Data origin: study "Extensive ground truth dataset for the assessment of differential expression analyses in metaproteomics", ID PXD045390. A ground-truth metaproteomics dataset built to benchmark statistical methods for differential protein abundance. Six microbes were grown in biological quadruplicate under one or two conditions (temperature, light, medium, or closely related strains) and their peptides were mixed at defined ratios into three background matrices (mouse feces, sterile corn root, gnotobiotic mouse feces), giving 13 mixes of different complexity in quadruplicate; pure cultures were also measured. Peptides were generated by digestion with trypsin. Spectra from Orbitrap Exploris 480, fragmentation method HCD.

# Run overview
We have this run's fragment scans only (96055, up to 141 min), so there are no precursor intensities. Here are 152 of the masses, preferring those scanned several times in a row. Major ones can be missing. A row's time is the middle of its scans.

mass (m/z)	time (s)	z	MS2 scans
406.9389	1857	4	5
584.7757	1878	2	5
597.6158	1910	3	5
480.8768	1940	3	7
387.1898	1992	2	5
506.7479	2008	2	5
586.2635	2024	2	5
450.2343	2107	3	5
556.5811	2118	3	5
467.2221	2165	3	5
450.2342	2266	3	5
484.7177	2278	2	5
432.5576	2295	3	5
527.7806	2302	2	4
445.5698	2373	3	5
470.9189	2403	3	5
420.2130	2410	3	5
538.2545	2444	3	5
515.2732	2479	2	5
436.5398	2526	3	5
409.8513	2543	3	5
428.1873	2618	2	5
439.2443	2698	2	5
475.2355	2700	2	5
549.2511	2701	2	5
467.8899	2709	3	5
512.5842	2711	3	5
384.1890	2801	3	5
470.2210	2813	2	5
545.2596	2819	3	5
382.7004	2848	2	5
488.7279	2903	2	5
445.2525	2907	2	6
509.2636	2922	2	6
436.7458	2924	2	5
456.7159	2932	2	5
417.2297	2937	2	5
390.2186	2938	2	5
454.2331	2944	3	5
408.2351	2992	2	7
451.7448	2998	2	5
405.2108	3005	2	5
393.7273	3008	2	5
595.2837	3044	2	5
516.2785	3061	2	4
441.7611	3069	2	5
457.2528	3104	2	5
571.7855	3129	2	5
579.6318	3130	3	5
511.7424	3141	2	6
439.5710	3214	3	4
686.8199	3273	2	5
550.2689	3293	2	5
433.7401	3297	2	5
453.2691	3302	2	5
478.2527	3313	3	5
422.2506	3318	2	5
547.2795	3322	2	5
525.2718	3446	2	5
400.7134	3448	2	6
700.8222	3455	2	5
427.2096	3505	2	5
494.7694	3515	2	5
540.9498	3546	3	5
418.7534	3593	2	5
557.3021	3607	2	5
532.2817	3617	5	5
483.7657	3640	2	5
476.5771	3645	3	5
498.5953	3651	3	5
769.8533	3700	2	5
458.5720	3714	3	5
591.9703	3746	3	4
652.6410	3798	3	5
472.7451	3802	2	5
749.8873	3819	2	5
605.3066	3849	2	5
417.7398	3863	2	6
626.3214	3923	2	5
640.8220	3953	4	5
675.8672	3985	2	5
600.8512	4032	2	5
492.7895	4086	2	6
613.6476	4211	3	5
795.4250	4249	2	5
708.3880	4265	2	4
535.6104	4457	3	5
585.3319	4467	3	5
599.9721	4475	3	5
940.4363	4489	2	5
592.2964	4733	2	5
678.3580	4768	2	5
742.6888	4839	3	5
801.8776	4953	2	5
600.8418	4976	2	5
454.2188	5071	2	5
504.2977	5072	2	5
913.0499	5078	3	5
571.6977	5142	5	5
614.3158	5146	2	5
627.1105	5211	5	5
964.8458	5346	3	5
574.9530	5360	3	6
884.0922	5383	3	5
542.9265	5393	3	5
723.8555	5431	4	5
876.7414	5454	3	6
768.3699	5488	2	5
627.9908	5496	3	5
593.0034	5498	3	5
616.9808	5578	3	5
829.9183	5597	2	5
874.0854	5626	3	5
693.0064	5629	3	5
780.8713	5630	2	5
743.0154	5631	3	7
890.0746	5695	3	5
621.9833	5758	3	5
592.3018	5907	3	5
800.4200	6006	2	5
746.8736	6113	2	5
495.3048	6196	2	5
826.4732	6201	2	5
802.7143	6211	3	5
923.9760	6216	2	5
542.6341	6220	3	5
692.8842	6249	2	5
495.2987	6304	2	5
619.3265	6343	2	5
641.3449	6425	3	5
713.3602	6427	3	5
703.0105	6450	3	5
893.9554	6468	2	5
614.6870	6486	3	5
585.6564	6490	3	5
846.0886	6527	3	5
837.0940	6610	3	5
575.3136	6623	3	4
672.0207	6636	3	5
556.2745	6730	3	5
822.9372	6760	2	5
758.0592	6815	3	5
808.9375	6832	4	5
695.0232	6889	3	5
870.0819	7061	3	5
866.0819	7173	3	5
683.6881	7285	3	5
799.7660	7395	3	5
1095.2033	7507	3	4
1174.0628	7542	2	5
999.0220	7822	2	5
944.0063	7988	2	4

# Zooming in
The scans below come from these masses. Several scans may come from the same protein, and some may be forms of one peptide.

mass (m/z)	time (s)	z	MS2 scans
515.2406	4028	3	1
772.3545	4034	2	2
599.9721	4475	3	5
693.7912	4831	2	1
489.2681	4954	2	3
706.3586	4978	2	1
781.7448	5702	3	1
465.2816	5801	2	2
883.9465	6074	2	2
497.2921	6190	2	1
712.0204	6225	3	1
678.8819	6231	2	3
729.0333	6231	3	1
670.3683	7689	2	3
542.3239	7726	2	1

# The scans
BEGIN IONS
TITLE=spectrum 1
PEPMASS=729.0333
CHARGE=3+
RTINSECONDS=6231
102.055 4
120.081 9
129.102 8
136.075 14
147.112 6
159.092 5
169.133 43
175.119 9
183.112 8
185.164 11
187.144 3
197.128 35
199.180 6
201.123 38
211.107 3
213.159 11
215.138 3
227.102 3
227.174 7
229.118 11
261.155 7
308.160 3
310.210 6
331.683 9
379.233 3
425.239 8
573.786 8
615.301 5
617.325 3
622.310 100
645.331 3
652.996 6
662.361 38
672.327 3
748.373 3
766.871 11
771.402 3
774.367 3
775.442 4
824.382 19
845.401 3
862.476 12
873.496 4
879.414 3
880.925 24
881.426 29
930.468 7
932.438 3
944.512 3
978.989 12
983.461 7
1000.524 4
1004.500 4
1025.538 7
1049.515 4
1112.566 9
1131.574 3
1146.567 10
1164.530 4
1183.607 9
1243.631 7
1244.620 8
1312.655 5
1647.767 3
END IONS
ID: EVPVIDGYEASYSIPKFDR
Estimated confidence: 0.99
Protein: Membrane protein insertase YidC (yidC, Q1MM58, Rhizobium johnstonii)
Explained peaks:
102.055: a1
120.081: immonium F
136.075: immonium Y
169.133: internal VP-CO
175.119: y1
197.128: internal VP
201.123: a2
211.107: b2-H2O
229.118: b2
308.160: b3-H2O
331.683: y5^2
425.239: b4
645.331: y5-NH3
652.996: y17^3
662.361: y5
766.871: y13^2
775.442: y6
824.382: y14^2
862.476: y7
880.925: y15^2
881.426: y15^2 M+1
930.468: y16^2
978.989: y17^2
1025.538: y8
1112.566: y9
1183.607: y10
1312.655: y11
1647.767: y14
Probably mixed in: LVPPGIMMQIDGGK (2+, m/z 728.39): y1 147.112, b2 213.159, y3 261.155, b3 310.210, y6 617.325, y10 1049.515, y11 1146.567

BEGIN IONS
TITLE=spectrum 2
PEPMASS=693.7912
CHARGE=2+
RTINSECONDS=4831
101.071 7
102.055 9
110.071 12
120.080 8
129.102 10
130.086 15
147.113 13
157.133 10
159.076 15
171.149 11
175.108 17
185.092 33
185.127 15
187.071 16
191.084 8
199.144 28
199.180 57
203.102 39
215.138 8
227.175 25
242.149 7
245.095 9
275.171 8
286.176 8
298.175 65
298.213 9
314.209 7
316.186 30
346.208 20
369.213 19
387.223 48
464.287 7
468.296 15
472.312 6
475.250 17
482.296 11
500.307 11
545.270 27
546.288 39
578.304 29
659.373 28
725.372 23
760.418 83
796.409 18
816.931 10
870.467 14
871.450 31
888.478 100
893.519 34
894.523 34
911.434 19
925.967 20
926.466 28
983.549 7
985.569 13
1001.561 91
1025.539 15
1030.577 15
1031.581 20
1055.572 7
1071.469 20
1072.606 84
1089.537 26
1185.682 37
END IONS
ID: DAEC[Carbamidomethyl]DAFGFQAR
Estimated confidence: 0.90
Protein: Lysozyme inhibitor LprI-like N-terminal domain-containing protein (RL3733, Q1MCV7, Rhizobium johnstonii)
Explained peaks:
101.071: immonium Q
102.055: immonium E
120.080: immonium F
159.076: a2
187.071: b2
578.304: y5
725.372: y6
796.409: y7
911.434: y8
1071.469: y9
Probably mixed in: TTLALQTIAEAQK (2+, m/z 694.40): y1 147.113, b2 203.102, y2 275.171, b3 316.186, y3 346.208, b4 387.223, y4 475.250, b5 500.307, y5 546.288, y6 659.373, y7 760.418, y8 888.478, y9 1001.561, y11 1185.682

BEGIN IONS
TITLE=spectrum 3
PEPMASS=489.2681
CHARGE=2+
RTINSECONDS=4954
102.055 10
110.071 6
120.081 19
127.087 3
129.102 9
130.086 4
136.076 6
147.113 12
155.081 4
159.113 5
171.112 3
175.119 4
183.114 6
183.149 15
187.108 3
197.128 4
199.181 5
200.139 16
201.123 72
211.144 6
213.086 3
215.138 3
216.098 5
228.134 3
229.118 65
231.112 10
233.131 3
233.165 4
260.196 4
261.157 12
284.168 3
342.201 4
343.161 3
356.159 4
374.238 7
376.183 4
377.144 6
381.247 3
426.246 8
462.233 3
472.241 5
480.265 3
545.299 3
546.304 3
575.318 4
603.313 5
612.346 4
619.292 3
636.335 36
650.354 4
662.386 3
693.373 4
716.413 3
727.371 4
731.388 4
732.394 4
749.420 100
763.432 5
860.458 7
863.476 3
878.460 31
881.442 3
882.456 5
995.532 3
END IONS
ID: VELFDNLK
Estimated confidence: 0.95
Protein: Membrane protein insertase YidC (yidC, Q1MM58, Rhizobium johnstonii)
Explained peaks:
102.055: immonium E
120.081: immonium F
129.102: y1-H2O
130.086: y1-NH3
147.113: y1
200.139: internal NL-CO
201.123: a2
228.134: internal NL
229.118: b2
260.196: y2
342.201: b3
343.161: internal DNL
374.238: y3
376.183: internal LFD
377.144: internal FDN
472.241: y4-NH3
480.265: parent-H2O^2
636.335: y5
732.394: y6-NH3
749.420: y6
860.458: y7-H2O
878.460: y7

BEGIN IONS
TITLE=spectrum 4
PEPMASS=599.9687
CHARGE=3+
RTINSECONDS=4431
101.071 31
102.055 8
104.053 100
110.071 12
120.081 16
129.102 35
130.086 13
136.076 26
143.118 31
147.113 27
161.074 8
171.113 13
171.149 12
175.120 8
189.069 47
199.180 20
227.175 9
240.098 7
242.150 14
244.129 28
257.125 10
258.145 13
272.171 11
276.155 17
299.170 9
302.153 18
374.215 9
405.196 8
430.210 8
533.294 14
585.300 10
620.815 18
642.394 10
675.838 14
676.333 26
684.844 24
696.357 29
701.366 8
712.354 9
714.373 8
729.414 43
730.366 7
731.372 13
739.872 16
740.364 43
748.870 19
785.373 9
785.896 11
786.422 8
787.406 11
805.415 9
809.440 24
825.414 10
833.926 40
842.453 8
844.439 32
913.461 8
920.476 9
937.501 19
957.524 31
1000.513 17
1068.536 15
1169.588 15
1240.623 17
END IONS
ID: MGLQQATMQLYKEEK
Estimated confidence: 0.99
Protein: Membrane protein insertase YidC (yidC, Q1MM58, Rhizobium johnstonii)
Explained peaks:
101.071: immonium Q
102.055: immonium E
104.053: immonium M
129.102: y1-H2O
130.086: y1-NH3
136.076: immonium Y
143.118: internal GL-CO
147.113: y1
161.074: a2
171.113: internal GL
189.069: b2
242.150: internal LQ
257.125: internal QQ
258.145: y2-H2O
276.155: y2
299.170: internal GLQ
302.153: b3
405.196: y3
430.210: b4
533.294: y4
585.300: y9^2
620.815: y10^2
675.838: y11-H2O^2
676.333: y11-NH3^2
684.844: y11^2
696.357: y5
739.872: y12-H2O^2
740.364: y12-NH3^2
748.870: y12^2
805.415: y13^2
809.440: y6
825.414: y14-NH3^2
833.926: y14^2
920.476: y7-NH3
937.501: y7
1068.536: y8
1169.588: y9
1240.623: y10
Probably mixed in: SGVLDPEAATLK (2+, m/z 600.83): b3 244.129, y7 729.414, y8 844.439, y9 957.524

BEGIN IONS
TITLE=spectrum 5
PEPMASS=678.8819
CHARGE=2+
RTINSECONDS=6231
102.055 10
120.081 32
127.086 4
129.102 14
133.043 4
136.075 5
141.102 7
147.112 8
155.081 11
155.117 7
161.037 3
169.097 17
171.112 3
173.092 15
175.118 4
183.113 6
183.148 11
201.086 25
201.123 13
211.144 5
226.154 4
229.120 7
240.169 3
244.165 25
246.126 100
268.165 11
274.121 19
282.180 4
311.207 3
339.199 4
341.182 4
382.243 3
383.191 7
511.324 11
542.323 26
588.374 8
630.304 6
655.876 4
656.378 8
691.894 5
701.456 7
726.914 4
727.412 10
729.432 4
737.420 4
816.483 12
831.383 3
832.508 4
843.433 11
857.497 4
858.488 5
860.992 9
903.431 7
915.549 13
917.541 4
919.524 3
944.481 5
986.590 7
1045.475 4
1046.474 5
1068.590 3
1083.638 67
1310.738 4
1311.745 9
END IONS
ID: C[Carbamidomethyl]IPAVDIGALTVK
Estimated confidence: 0.50
Other possibilities: C[Carbamidomethyl]IPAVDLGALTVK, probability 0.50
Protein: CENP-V/GFA domain-containing protein (RL3403, Q1MDT6, Rhizobium johnstonii)
Explained peaks for the first candidate:
129.102: y1-H2O
133.043: a1
141.102: internal PA-CO
147.112: y1
169.097: internal PA
171.112: internal AV
183.113: internal TV-H2O
183.148: internal IP-CO
201.123: internal TV
211.144: internal IP
229.120: internal DI
246.126: a2
268.165: internal PAV
274.121: b2
282.180: internal IPA
383.191: internal PAVD
542.323: y11^2
588.374: y6
701.456: y7
816.483: y8
915.549: y9
986.590: y10
1083.638: y11

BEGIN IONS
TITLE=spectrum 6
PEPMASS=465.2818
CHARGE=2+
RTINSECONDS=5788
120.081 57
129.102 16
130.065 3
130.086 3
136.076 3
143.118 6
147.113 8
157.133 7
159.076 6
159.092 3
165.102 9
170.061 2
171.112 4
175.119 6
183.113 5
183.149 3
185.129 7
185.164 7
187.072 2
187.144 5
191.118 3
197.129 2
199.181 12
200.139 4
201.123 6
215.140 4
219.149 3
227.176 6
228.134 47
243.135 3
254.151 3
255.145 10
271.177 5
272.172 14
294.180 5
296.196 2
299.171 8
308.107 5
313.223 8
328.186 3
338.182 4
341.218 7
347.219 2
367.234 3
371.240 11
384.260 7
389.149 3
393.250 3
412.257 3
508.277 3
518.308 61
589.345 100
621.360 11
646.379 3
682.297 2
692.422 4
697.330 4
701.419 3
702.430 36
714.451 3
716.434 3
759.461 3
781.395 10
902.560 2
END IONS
ID: GGLLAFVPR
Estimated confidence: 0.99
Protein: CENP-V/GFA domain-containing protein (RL3403, Q1MDT6, Rhizobium johnstonii)
Explained peaks:
120.081: immonium F
143.118: internal GL-CO
157.133: internal LA-CO
171.112: internal GL
175.119: y1
185.129: internal LA
197.129: internal VP
199.181: internal LL-CO
200.139: a3
227.176: internal LL
228.134: b3
255.145: y2-NH3
272.172: y2
313.223: a4
341.218: b4
371.240: y3
384.260: a5
412.257: b5
518.308: y4
589.345: y5
702.430: y6
Probably mixed in: FC[Carbamidomethyl]LDVFK (2+, m/z 464.73): y1 147.113, y2 294.180, b2 308.107, y3 393.250, y4 508.277, y5 621.360, y6 781.395

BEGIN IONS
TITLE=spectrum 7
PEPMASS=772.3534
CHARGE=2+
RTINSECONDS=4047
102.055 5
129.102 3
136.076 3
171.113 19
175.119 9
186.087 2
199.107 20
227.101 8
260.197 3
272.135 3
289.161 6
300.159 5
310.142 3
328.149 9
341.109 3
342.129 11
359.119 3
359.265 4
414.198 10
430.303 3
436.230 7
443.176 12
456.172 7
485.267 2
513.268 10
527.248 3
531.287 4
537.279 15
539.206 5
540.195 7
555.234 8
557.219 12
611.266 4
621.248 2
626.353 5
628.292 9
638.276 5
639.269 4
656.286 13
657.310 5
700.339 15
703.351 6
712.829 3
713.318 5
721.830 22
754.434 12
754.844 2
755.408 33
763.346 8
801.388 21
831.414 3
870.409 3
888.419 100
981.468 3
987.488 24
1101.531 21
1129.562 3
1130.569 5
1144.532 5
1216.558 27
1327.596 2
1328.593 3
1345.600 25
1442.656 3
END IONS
ID: TPEDNVSTYTFNR
Estimated confidence: 0.99
Protein: CENP-V/GFA domain-containing protein (RL3403, Q1MDT6, Rhizobium johnstonii)
Explained peaks:
102.055: immonium E
136.076: immonium Y
171.113: a2
175.119: y1
199.107: b2
227.101: internal PE
272.135: y2-NH3
289.161: y2
300.159: a3
310.142: b3-H2O
328.149: b3
341.109: internal EDN-H2O
342.129: internal PED
359.119: internal EDN
436.230: y3
443.176: b4
456.172: internal PEDN
537.279: y4
539.206: b5-H2O
540.195: b5-NH3
557.219: b5
628.292: a6
638.276: b6-H2O
656.286: b6
700.339: y5
712.829: y12-H2O^2
713.318: y12-NH3^2
721.830: y12^2
763.346: parent-H2O^2
801.388: y6
870.409: y7-H2O
888.419: y7
987.488: y8
1101.531: y9
1216.558: y10
1327.596: y11-H2O
1328.593: y11-H2O M+1
1345.600: y11
1442.656: y12

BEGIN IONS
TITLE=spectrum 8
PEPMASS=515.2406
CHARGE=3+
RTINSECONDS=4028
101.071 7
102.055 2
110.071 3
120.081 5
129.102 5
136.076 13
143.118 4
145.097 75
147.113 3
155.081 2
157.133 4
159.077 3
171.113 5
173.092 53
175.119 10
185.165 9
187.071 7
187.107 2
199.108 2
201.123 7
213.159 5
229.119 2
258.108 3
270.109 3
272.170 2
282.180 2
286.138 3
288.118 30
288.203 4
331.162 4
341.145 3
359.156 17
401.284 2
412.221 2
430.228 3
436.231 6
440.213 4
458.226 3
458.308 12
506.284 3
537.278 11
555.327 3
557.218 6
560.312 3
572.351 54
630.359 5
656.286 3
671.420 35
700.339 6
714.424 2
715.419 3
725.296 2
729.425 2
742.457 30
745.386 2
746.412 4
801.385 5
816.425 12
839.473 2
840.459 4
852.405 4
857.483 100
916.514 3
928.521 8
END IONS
Same neutral mass as scan 7, at another charge and at about the same time. Recurring here: scan 7's b2, b5, b6, y1, y3, y4, y5 and y6.
ID: TPEDNVSTYTFNR
Estimated confidence: 0.90
Protein: CENP-V/GFA domain-containing protein (RL3403, Q1MDT6, Rhizobium johnstonii)
Explained peaks:
102.055: immonium E
120.081: immonium F
136.076: immonium Y
171.113: a2
175.119: y1
199.108: b2
436.231: y3
537.278: y4
557.218: b5
656.286: b6
700.339: y5
801.385: y6
Probably mixed in: TADAVNGLLR (2+, m/z 515.29): b2 173.092, b3 288.118, y2 288.203, b4 359.156, y3 401.284, b5 458.226, y4 458.308, y5 572.351, y6 671.420, y7 742.457, y8 857.483, y9 928.521

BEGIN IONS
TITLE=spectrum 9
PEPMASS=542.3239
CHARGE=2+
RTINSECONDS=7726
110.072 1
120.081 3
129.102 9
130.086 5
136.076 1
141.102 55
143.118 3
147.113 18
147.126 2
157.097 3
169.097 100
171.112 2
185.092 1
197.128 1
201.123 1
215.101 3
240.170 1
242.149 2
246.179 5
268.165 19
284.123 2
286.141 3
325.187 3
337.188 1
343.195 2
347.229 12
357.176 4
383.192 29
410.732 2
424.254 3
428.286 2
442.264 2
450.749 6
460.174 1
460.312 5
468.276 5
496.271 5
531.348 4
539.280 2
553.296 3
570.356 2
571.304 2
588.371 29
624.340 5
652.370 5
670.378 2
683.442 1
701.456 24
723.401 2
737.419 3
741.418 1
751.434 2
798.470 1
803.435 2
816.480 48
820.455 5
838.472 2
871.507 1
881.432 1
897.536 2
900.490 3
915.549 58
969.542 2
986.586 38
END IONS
ID: PAVDIGALTVK
Estimated confidence: 0.50
Other possibilities: PAVDLGALTVK, probability 0.50
Protein: CENP-V/GFA domain-containing protein (RL3403, Q1MDT6, Rhizobium johnstonii)
Explained peaks for the first candidate:
129.102: y1-H2O
130.086: y1-NH3
141.102: a2
143.118: internal AV-CO
147.113: y1
169.097: b2
171.112: internal AV
201.123: internal TV
215.101: internal VD
240.170: a3
242.149: internal IGA
246.179: y2
268.165: b3
286.141: internal AVD
343.195: internal GALT
347.229: y3
357.176: internal DIGA
383.192: b4
460.312: y4
496.271: b5
531.348: y5
553.296: b6
570.356: y6-H2O
588.371: y6
624.340: b7
683.442: y7-H2O
701.456: y7
737.419: b8
798.470: y8-H2O
816.480: y8
820.455: b9-H2O
838.472: b9
897.536: y9-H2O
915.549: y9
986.586: y10

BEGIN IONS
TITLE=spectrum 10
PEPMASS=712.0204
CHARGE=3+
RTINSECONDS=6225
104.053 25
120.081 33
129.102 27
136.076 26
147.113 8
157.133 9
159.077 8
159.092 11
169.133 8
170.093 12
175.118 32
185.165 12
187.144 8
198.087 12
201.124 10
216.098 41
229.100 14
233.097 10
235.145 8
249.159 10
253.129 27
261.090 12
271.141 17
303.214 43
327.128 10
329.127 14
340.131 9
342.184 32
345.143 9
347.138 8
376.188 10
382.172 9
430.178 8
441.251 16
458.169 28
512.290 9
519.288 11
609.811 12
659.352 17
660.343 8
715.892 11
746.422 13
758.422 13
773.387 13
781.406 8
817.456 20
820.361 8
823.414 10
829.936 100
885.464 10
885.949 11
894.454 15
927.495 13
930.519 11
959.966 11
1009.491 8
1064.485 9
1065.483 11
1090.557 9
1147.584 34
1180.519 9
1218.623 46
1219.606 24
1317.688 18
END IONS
ID: GGTMEPMLVAGC[Carbamidomethyl]LANITDKR
Estimated confidence: 0.99
Protein: Lysozyme inhibitor LprI-like N-terminal domain-containing protein (RL3733, Q1MCV7, Rhizobium johnstonii)
Explained peaks:
104.053: immonium M
159.077: internal GT
175.118: y1
198.087: b3-H2O
216.098: b3
229.100: internal PM
233.097: internal TM
261.090: internal ME
303.214: y2
329.127: b4-H2O
342.184: internal PML
347.138: b4
441.251: internal PMLV
458.169: b5-H2O
512.290: internal PMLVA
519.288: y4
609.811: y11^2
659.352: y12^2
715.892: y13^2
746.422: y6
781.406: y14^2
817.456: y7
829.936: y15^2
885.464: y16-H2O^2
885.949: y16-NH3^2
894.454: y16^2
930.519: y8
959.966: y17^2
1090.557: y9
1147.584: y10
1218.623: y11
1317.688: y12

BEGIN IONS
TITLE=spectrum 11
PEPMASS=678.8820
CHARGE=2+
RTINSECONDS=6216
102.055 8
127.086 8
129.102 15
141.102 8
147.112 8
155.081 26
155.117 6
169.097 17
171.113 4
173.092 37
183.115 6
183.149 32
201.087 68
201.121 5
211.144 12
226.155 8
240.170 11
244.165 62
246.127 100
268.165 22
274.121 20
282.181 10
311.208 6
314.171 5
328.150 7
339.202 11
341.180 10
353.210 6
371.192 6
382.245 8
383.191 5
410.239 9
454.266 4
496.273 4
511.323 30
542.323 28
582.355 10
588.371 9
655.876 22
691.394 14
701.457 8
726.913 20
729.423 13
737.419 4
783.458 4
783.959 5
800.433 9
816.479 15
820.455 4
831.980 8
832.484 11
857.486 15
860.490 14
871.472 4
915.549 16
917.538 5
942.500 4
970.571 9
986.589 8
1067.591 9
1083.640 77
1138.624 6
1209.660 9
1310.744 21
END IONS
ID: C[Carbamidomethyl]IPAVDIGALTVK
Estimated confidence: 0.50
Other possibilities: C[Carbamidomethyl]IPAVDLGALTVK, probability 0.50
Protein: CENP-V/GFA domain-containing protein (RL3403, Q1MDT6, Rhizobium johnstonii)
Explained peaks for the first candidate:
129.102: y1-H2O
147.112: y1
246.127: a2
268.165: internal PAV
274.121: b2
282.181: internal IPA
383.191: internal PAVD
496.273: internal PAVDI
542.323: y11^2
588.371: y6
701.457: y7
816.479: y8
915.549: y9
986.589: y10
1083.640: y11
Probably mixed in: AEIGPIAAPDKIQFAPGLPK (3+, m/z 678.38): b2 201.087, y2 244.165, b3 314.171, b4 371.192, y5 511.323, y7 729.423, b9 820.455, y8 857.486, y9 970.571, y12 1310.744

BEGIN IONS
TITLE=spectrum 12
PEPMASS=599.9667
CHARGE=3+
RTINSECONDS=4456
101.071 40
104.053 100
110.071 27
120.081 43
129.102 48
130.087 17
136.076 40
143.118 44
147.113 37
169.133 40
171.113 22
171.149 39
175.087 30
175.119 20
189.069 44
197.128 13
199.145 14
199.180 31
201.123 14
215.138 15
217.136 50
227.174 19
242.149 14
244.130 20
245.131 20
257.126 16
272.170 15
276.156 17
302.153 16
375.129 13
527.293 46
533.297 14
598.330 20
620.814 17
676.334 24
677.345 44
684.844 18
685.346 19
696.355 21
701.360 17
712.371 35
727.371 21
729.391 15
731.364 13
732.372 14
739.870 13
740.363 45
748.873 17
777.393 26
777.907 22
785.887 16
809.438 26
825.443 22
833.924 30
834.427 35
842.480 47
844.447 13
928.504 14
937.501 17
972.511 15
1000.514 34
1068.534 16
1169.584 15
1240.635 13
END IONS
The same precursor as scan 4 and at about the same time. Shared peaks include that scan's y6, y7, y8, y9, y10^2, y11^2, y12^2 and y14^2.
ID: MGLQQATMQLYKEEK
Estimated confidence: 0.99
Protein: Membrane protein insertase YidC (yidC, Q1MM58, Rhizobium johnstonii)
Explained peaks:
101.071: immonium Q
104.053: immonium M
129.102: y1-H2O
130.087: y1-NH3
136.076: immonium Y
147.113: y1
189.069: b2
276.156: y2
302.153: b3
533.297: y4
620.814: y10^2
676.334: y11-NH3^2
684.844: y11^2
685.346: y11^2 M+1
696.355: y5
739.870: y12-H2O^2
740.363: y12-NH3^2
748.873: y12^2
809.438: y6
833.924: y14^2
834.427: y14^2 M+1
937.501: y7
1068.534: y8
1169.584: y9

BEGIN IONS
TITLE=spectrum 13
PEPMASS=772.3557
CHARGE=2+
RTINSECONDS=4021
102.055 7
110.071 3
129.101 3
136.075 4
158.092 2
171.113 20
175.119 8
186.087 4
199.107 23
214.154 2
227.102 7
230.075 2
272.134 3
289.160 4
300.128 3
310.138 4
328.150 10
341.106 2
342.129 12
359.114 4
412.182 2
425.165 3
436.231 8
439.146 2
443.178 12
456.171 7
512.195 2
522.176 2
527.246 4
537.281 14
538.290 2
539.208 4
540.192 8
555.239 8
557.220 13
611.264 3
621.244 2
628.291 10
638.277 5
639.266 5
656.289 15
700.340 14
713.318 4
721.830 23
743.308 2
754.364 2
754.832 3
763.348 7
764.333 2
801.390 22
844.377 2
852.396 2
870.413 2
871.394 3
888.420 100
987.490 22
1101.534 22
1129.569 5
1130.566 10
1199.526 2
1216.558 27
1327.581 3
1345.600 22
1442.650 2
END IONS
Same neutral mass as scan 8, in a different charge state and at about the same time. Shared peaks include that scan's b2, b5, b6, y1, y3, y4, y5 and y6.
ID: TPEDNVSTYTFNR
Estimated confidence: 0.99
Protein: CENP-V/GFA domain-containing protein (RL3403, Q1MDT6, Rhizobium johnstonii)
Explained peaks:
102.055: immonium E
136.075: immonium Y
158.092: y1-NH3
171.113: a2
175.119: y1
199.107: b2
227.102: internal PE
230.075: internal DN
272.134: y2-NH3
289.160: y2
310.138: b3-H2O
328.150: b3
342.129: internal PED
425.165: b4-H2O
436.231: y3
443.178: b4
456.171: internal PEDN
537.281: y4
539.208: b5-H2O
540.192: b5-NH3
555.239: internal PEDNV
557.220: b5
628.291: a6
638.277: b6-H2O
639.266: b6-NH3
656.289: b6
700.340: y5
713.318: y12-NH3^2
721.830: y12^2
763.348: parent-H2O^2
801.390: y6
870.413: y7-H2O
871.394: y7-NH3
888.420: y7
987.490: y8
1101.534: y9
1199.526: y10-NH3
1216.558: y10
1327.581: y11-H2O
1345.600: y11
1442.650: y12

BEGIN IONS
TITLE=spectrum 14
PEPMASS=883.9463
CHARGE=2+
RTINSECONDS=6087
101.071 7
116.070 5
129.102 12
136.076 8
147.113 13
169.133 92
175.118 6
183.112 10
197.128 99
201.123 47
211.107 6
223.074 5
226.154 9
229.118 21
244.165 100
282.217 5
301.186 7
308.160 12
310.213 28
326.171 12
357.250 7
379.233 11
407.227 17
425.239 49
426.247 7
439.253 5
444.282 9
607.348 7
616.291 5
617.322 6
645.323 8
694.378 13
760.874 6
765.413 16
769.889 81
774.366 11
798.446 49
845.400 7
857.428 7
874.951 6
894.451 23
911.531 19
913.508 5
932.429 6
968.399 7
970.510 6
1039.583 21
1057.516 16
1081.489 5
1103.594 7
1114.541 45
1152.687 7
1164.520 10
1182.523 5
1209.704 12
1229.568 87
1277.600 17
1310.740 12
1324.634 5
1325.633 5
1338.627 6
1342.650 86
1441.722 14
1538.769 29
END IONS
Relative to scan 1, the neutral mass is about 418.20 Da lighter. Shared peaks include scan 1's b2 and b4. Moved by the same mass: that scan's y5 to 244.165 (y2 here), y6 to 357.250 (y3 here), y7 to 444.282 (y4 here), y8 to 607.348 (y5 here), y9 to 694.378 (y6 here).
ID: EVPVIDGYEASYSIPK
Estimated confidence: 0.99
Protein: Membrane protein insertase YidC (yidC, Q1MM58, Rhizobium johnstonii)
Explained peaks:
129.102: y1-H2O
136.076: immonium Y
147.113: y1
169.133: internal VP-CO
197.128: internal VP
201.123: a2
211.107: b2-H2O
226.154: y2-H2O
229.118: b2
244.165: y2
308.160: b3-H2O
310.213: internal PVI
326.171: b3
357.250: y3
407.227: b4-H2O
425.239: b4
444.282: y4
607.348: y5
645.323: internal PVIDGY
694.378: y6
765.413: y7
769.889: y14^2
894.451: y8
1057.516: y9
1114.541: y10
1229.568: y11
1324.634: y12-H2O
1325.633: y12-NH3
1342.650: y12
1441.722: y13
1538.769: y14
Probably mixed in: IASGETGLQLPDVNVVR (2+, m/z 884.49): y1 175.118, b7 616.291, y7 798.446, y8 911.531, y9 1039.583, y12 1310.740

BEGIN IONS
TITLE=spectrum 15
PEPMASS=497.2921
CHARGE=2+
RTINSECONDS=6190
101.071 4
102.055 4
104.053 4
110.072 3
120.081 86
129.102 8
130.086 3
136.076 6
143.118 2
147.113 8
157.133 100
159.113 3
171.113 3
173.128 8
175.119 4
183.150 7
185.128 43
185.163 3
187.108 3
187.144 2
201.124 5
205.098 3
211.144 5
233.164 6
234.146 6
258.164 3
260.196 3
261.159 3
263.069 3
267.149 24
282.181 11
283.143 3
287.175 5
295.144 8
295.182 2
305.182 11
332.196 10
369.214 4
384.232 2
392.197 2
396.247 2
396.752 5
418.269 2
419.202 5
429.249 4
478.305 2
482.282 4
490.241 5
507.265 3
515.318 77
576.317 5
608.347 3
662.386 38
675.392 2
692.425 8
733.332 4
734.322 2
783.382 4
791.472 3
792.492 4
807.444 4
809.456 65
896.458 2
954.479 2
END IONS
ID: ALFFPLASK
Estimated confidence: 0.99
Protein: Membrane protein insertase YidC (yidC, Q1MM58, Rhizobium johnstonii)
Explained peaks:
120.081: immonium F
129.102: y1-H2O
130.086: y1-NH3
147.113: y1
157.133: a2
183.150: internal PL-CO
185.128: b2
201.124: y4-NH3^2
211.144: internal PL
233.164: internal LF-CO
234.146: y2
258.164: y5^2
261.159: internal LF
267.149: internal FF-CO
282.181: internal PLA
287.175: y3-H2O
295.144: internal FF
305.182: y3
332.196: b3
369.214: internal PLAS
392.197: internal FFP
418.269: y4
429.249: internal FPLA
515.318: y5
576.317: b5
662.386: y6
809.456: y7
Probably mixed in: VSGFFM[Oxidation]DPLGIHR (3+, m/z 497.92): y1 175.119, b2 187.108, y4 482.282, y6 692.425, y7 807.444, y8 954.479

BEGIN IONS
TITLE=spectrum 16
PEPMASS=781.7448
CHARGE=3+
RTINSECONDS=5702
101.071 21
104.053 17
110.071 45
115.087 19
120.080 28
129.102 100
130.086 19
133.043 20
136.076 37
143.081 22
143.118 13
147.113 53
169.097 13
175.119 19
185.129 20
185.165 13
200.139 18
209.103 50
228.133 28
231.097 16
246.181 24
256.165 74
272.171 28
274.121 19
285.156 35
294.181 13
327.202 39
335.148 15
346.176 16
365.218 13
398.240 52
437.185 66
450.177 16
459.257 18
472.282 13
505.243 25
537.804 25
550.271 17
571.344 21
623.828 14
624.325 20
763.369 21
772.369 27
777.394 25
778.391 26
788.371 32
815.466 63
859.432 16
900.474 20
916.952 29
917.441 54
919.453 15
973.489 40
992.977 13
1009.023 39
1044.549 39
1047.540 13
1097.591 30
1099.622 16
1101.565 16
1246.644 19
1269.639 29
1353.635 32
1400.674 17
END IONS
ID: AALAAIDKDLDGDMKGAEQALVK
Estimated confidence: 0.99
Protein: Lysozyme inhibitor LprI-like N-terminal domain-containing protein (RL3733, Q1MCV7, Rhizobium johnstonii)
Explained peaks:
101.071: immonium Q
104.053: immonium M
115.087: a2
129.102: y1-H2O
130.086: y1-NH3
143.081: b2
147.113: y1
246.181: y2
256.165: b3
327.202: b4
398.240: b5
472.282: y9^2
537.804: y10^2
623.828: y12^2
624.325: y12^2 M+1
815.466: y8
859.432: y16^2
916.952: y17^2
973.489: y18^2
992.977: b20^2
1009.023: y19^2
1044.549: y20^2
1097.591: b11
1246.644: y12
1269.639: b13
1400.674: b14

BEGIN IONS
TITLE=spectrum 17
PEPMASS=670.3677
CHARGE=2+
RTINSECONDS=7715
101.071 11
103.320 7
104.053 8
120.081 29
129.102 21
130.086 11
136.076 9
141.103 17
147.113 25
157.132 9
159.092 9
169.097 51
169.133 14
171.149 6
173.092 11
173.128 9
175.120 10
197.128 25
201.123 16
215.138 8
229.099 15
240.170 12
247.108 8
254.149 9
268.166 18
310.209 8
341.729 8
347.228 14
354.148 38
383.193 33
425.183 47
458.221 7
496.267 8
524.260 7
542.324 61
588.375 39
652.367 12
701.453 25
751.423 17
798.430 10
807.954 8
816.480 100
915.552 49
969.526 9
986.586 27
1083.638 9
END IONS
ID: C[Pyro-carbamidomethyl]IPAVDIGALTVK
Estimated confidence: 0.35
Other possibilities: C[Pyro-carbamidomethyl]IPAVDLGALTVK, probability 0.35
Protein: CENP-V/GFA domain-containing protein (RL3403, Q1MDT6, Rhizobium johnstonii), if the peptide is right
Explained peaks for the first candidate:
129.102: y1-H2O
130.086: y1-NH3
141.103: internal PA-CO
147.113: y1
169.097: internal PA
173.128: internal TV-CO
197.128: internal LT-H2O
201.123: internal TV
215.138: internal LT
229.099: a2
268.166: internal PAV
347.228: y3
354.148: b3
383.193: internal PAVD
425.183: b4
524.260: b5
542.324: y11^2
588.375: y6
701.453: y7
816.480: y8
915.552: y9
986.586: y10
1083.638: y11

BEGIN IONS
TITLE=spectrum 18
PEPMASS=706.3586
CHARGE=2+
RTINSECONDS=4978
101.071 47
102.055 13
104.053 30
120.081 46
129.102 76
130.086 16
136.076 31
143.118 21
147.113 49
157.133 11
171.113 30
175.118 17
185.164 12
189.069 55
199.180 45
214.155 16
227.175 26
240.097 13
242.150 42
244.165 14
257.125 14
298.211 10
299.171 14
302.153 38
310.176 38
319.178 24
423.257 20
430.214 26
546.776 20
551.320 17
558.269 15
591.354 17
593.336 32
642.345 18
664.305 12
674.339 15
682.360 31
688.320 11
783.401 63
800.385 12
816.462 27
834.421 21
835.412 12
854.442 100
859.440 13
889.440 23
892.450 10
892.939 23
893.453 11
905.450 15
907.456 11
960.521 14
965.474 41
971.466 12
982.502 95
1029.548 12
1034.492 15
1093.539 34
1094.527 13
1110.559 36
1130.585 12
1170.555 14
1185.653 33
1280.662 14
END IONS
Against scan 12, the neutral mass is about 386.18 Da lighter. Shared peaks include scan 12's b2, b3 and y1. Moved by the same mass: scan 12's y5 to 310.176 (y2 here), y6 to 423.257 (y3 here), y7 to 551.320 (y4 here), y8 to 682.360 (y5 here), y9 to 783.401 (y6 here).
ID: MGLQQATMQLYK
Estimated confidence: 0.99
Protein: Membrane protein insertase YidC (yidC, Q1MM58, Rhizobium johnstonii)
Explained peaks:
101.071: immonium Q
104.053: immonium M
129.102: y1-H2O
130.086: y1-NH3
136.076: immonium Y
143.118: internal GL-CO
147.113: y1
171.113: internal GL
189.069: b2
214.155: internal LQ-CO
242.150: internal LQ
257.125: internal QQ
299.171: internal GLQ
302.153: b3
310.176: y2
423.257: y3
430.214: b4
546.776: y9-H2O^2
551.320: y4
558.269: b5
682.360: y5
783.401: y6
854.442: y7
965.474: y8-NH3
982.502: y8
1093.539: y9-NH3
1110.559: y9
1280.662: y11

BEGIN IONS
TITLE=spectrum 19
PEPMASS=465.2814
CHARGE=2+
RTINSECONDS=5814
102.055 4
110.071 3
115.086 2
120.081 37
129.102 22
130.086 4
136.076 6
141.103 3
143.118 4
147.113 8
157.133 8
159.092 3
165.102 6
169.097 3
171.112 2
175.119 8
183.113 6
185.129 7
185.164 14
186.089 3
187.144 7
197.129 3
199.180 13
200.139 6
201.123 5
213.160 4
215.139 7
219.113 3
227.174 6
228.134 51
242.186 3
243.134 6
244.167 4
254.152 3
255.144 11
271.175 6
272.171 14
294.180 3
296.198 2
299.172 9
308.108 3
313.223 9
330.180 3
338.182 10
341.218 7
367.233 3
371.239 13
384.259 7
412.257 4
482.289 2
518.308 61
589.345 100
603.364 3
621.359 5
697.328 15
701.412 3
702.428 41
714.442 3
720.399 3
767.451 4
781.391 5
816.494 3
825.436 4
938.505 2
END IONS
The same precursor as scan 6 and at about the same time. Recurring here: that scan's b4, b5, y1, y2, y3, y4, y5 and y6.
ID: GGLLAFVPR
Estimated confidence: 0.99
Protein: CENP-V/GFA domain-containing protein (RL3403, Q1MDT6, Rhizobium johnstonii)
Explained peaks:
120.081: immonium F
143.118: internal GL-CO
157.133: internal LA-CO
171.112: internal GL
175.119: y1
185.129: internal LA
197.129: internal VP
199.180: internal LL-CO
200.139: a3
219.113: internal AF
227.174: internal LL
228.134: b3
255.144: y2-NH3
272.171: y2
313.223: a4
341.218: b4
371.239: y3
384.259: a5
412.257: b5
518.308: y4
589.345: y5
702.428: y6

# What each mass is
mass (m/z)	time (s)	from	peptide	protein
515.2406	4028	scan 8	TPEDNVSTYTFNR	CENP-V/GFA domain-containing protein (Q1MDT6)
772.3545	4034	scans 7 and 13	TPEDNVSTYTFNR	CENP-V/GFA domain-containing protein (Q1MDT6)
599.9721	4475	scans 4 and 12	MGLQQATMQLYKEEK	yidC
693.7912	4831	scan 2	DAEC[Carbamidomethyl]DAFGFQAR	Lysozyme inhibitor LprI-like N-terminal domain-containing protein (Q1MCV7)
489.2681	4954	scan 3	VELFDNLK	yidC
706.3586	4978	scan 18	MGLQQATMQLYK	yidC
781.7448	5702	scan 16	AALAAIDKDLDGDMKGAEQALVK	Lysozyme inhibitor LprI-like N-terminal domain-containing protein (Q1MCV7)
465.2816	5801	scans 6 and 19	GGLLAFVPR	CENP-V/GFA domain-containing protein (Q1MDT6)
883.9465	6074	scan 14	EVPVIDGYEASYSIPK	yidC
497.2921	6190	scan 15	ALFFPLASK	yidC
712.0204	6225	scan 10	GGTMEPMLVAGC[Carbamidomethyl]LANITDKR	Lysozyme inhibitor LprI-like N-terminal domain-containing protein (Q1MCV7)
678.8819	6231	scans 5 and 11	C[Carbamidomethyl]IPAVDIGALTVK (I or L uncertain)	CENP-V/GFA domain-containing protein (Q1MDT6)
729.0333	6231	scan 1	EVPVIDGYEASYSIPKFDR	yidC
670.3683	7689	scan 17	C[Pyro-carbamidomethyl]IPAVDIGALTVK (only a guess)	CENP-V/GFA domain-containing protein (Q1MDT6), if the peptide is right
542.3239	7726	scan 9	PAVDIGALTVK (I or L uncertain)	CENP-V/GFA domain-containing protein (Q1MDT6)

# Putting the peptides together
- Scans 1, 3, 4, 12, 14, 15 and 18: 6 peptides of Membrane protein insertase YidC (yidC, Q1MM58, Rhizobium johnstonii). These scans cover residues 331-349, 390-398, 425-439 and 580-587 of its 598 residues.
- Scans 2, 10 and 16: 3 peptides of Lysozyme inhibitor LprI-like N-terminal domain-containing protein (RL3733, Q1MCV7, Rhizobium johnstonii). These scans cover residues 59-81 and 91-122 of its 135 residues.
- Scans 5, 6, 7, 8, 9, 11, 13 and 19: 4 peptides of CENP-V/GFA domain-containing protein (RL3403, Q1MDT6, Rhizobium johnstonii). These scans cover residues 35-43, 50-62 and 96-108 of its 115 residues. Scan 17 may belong here too.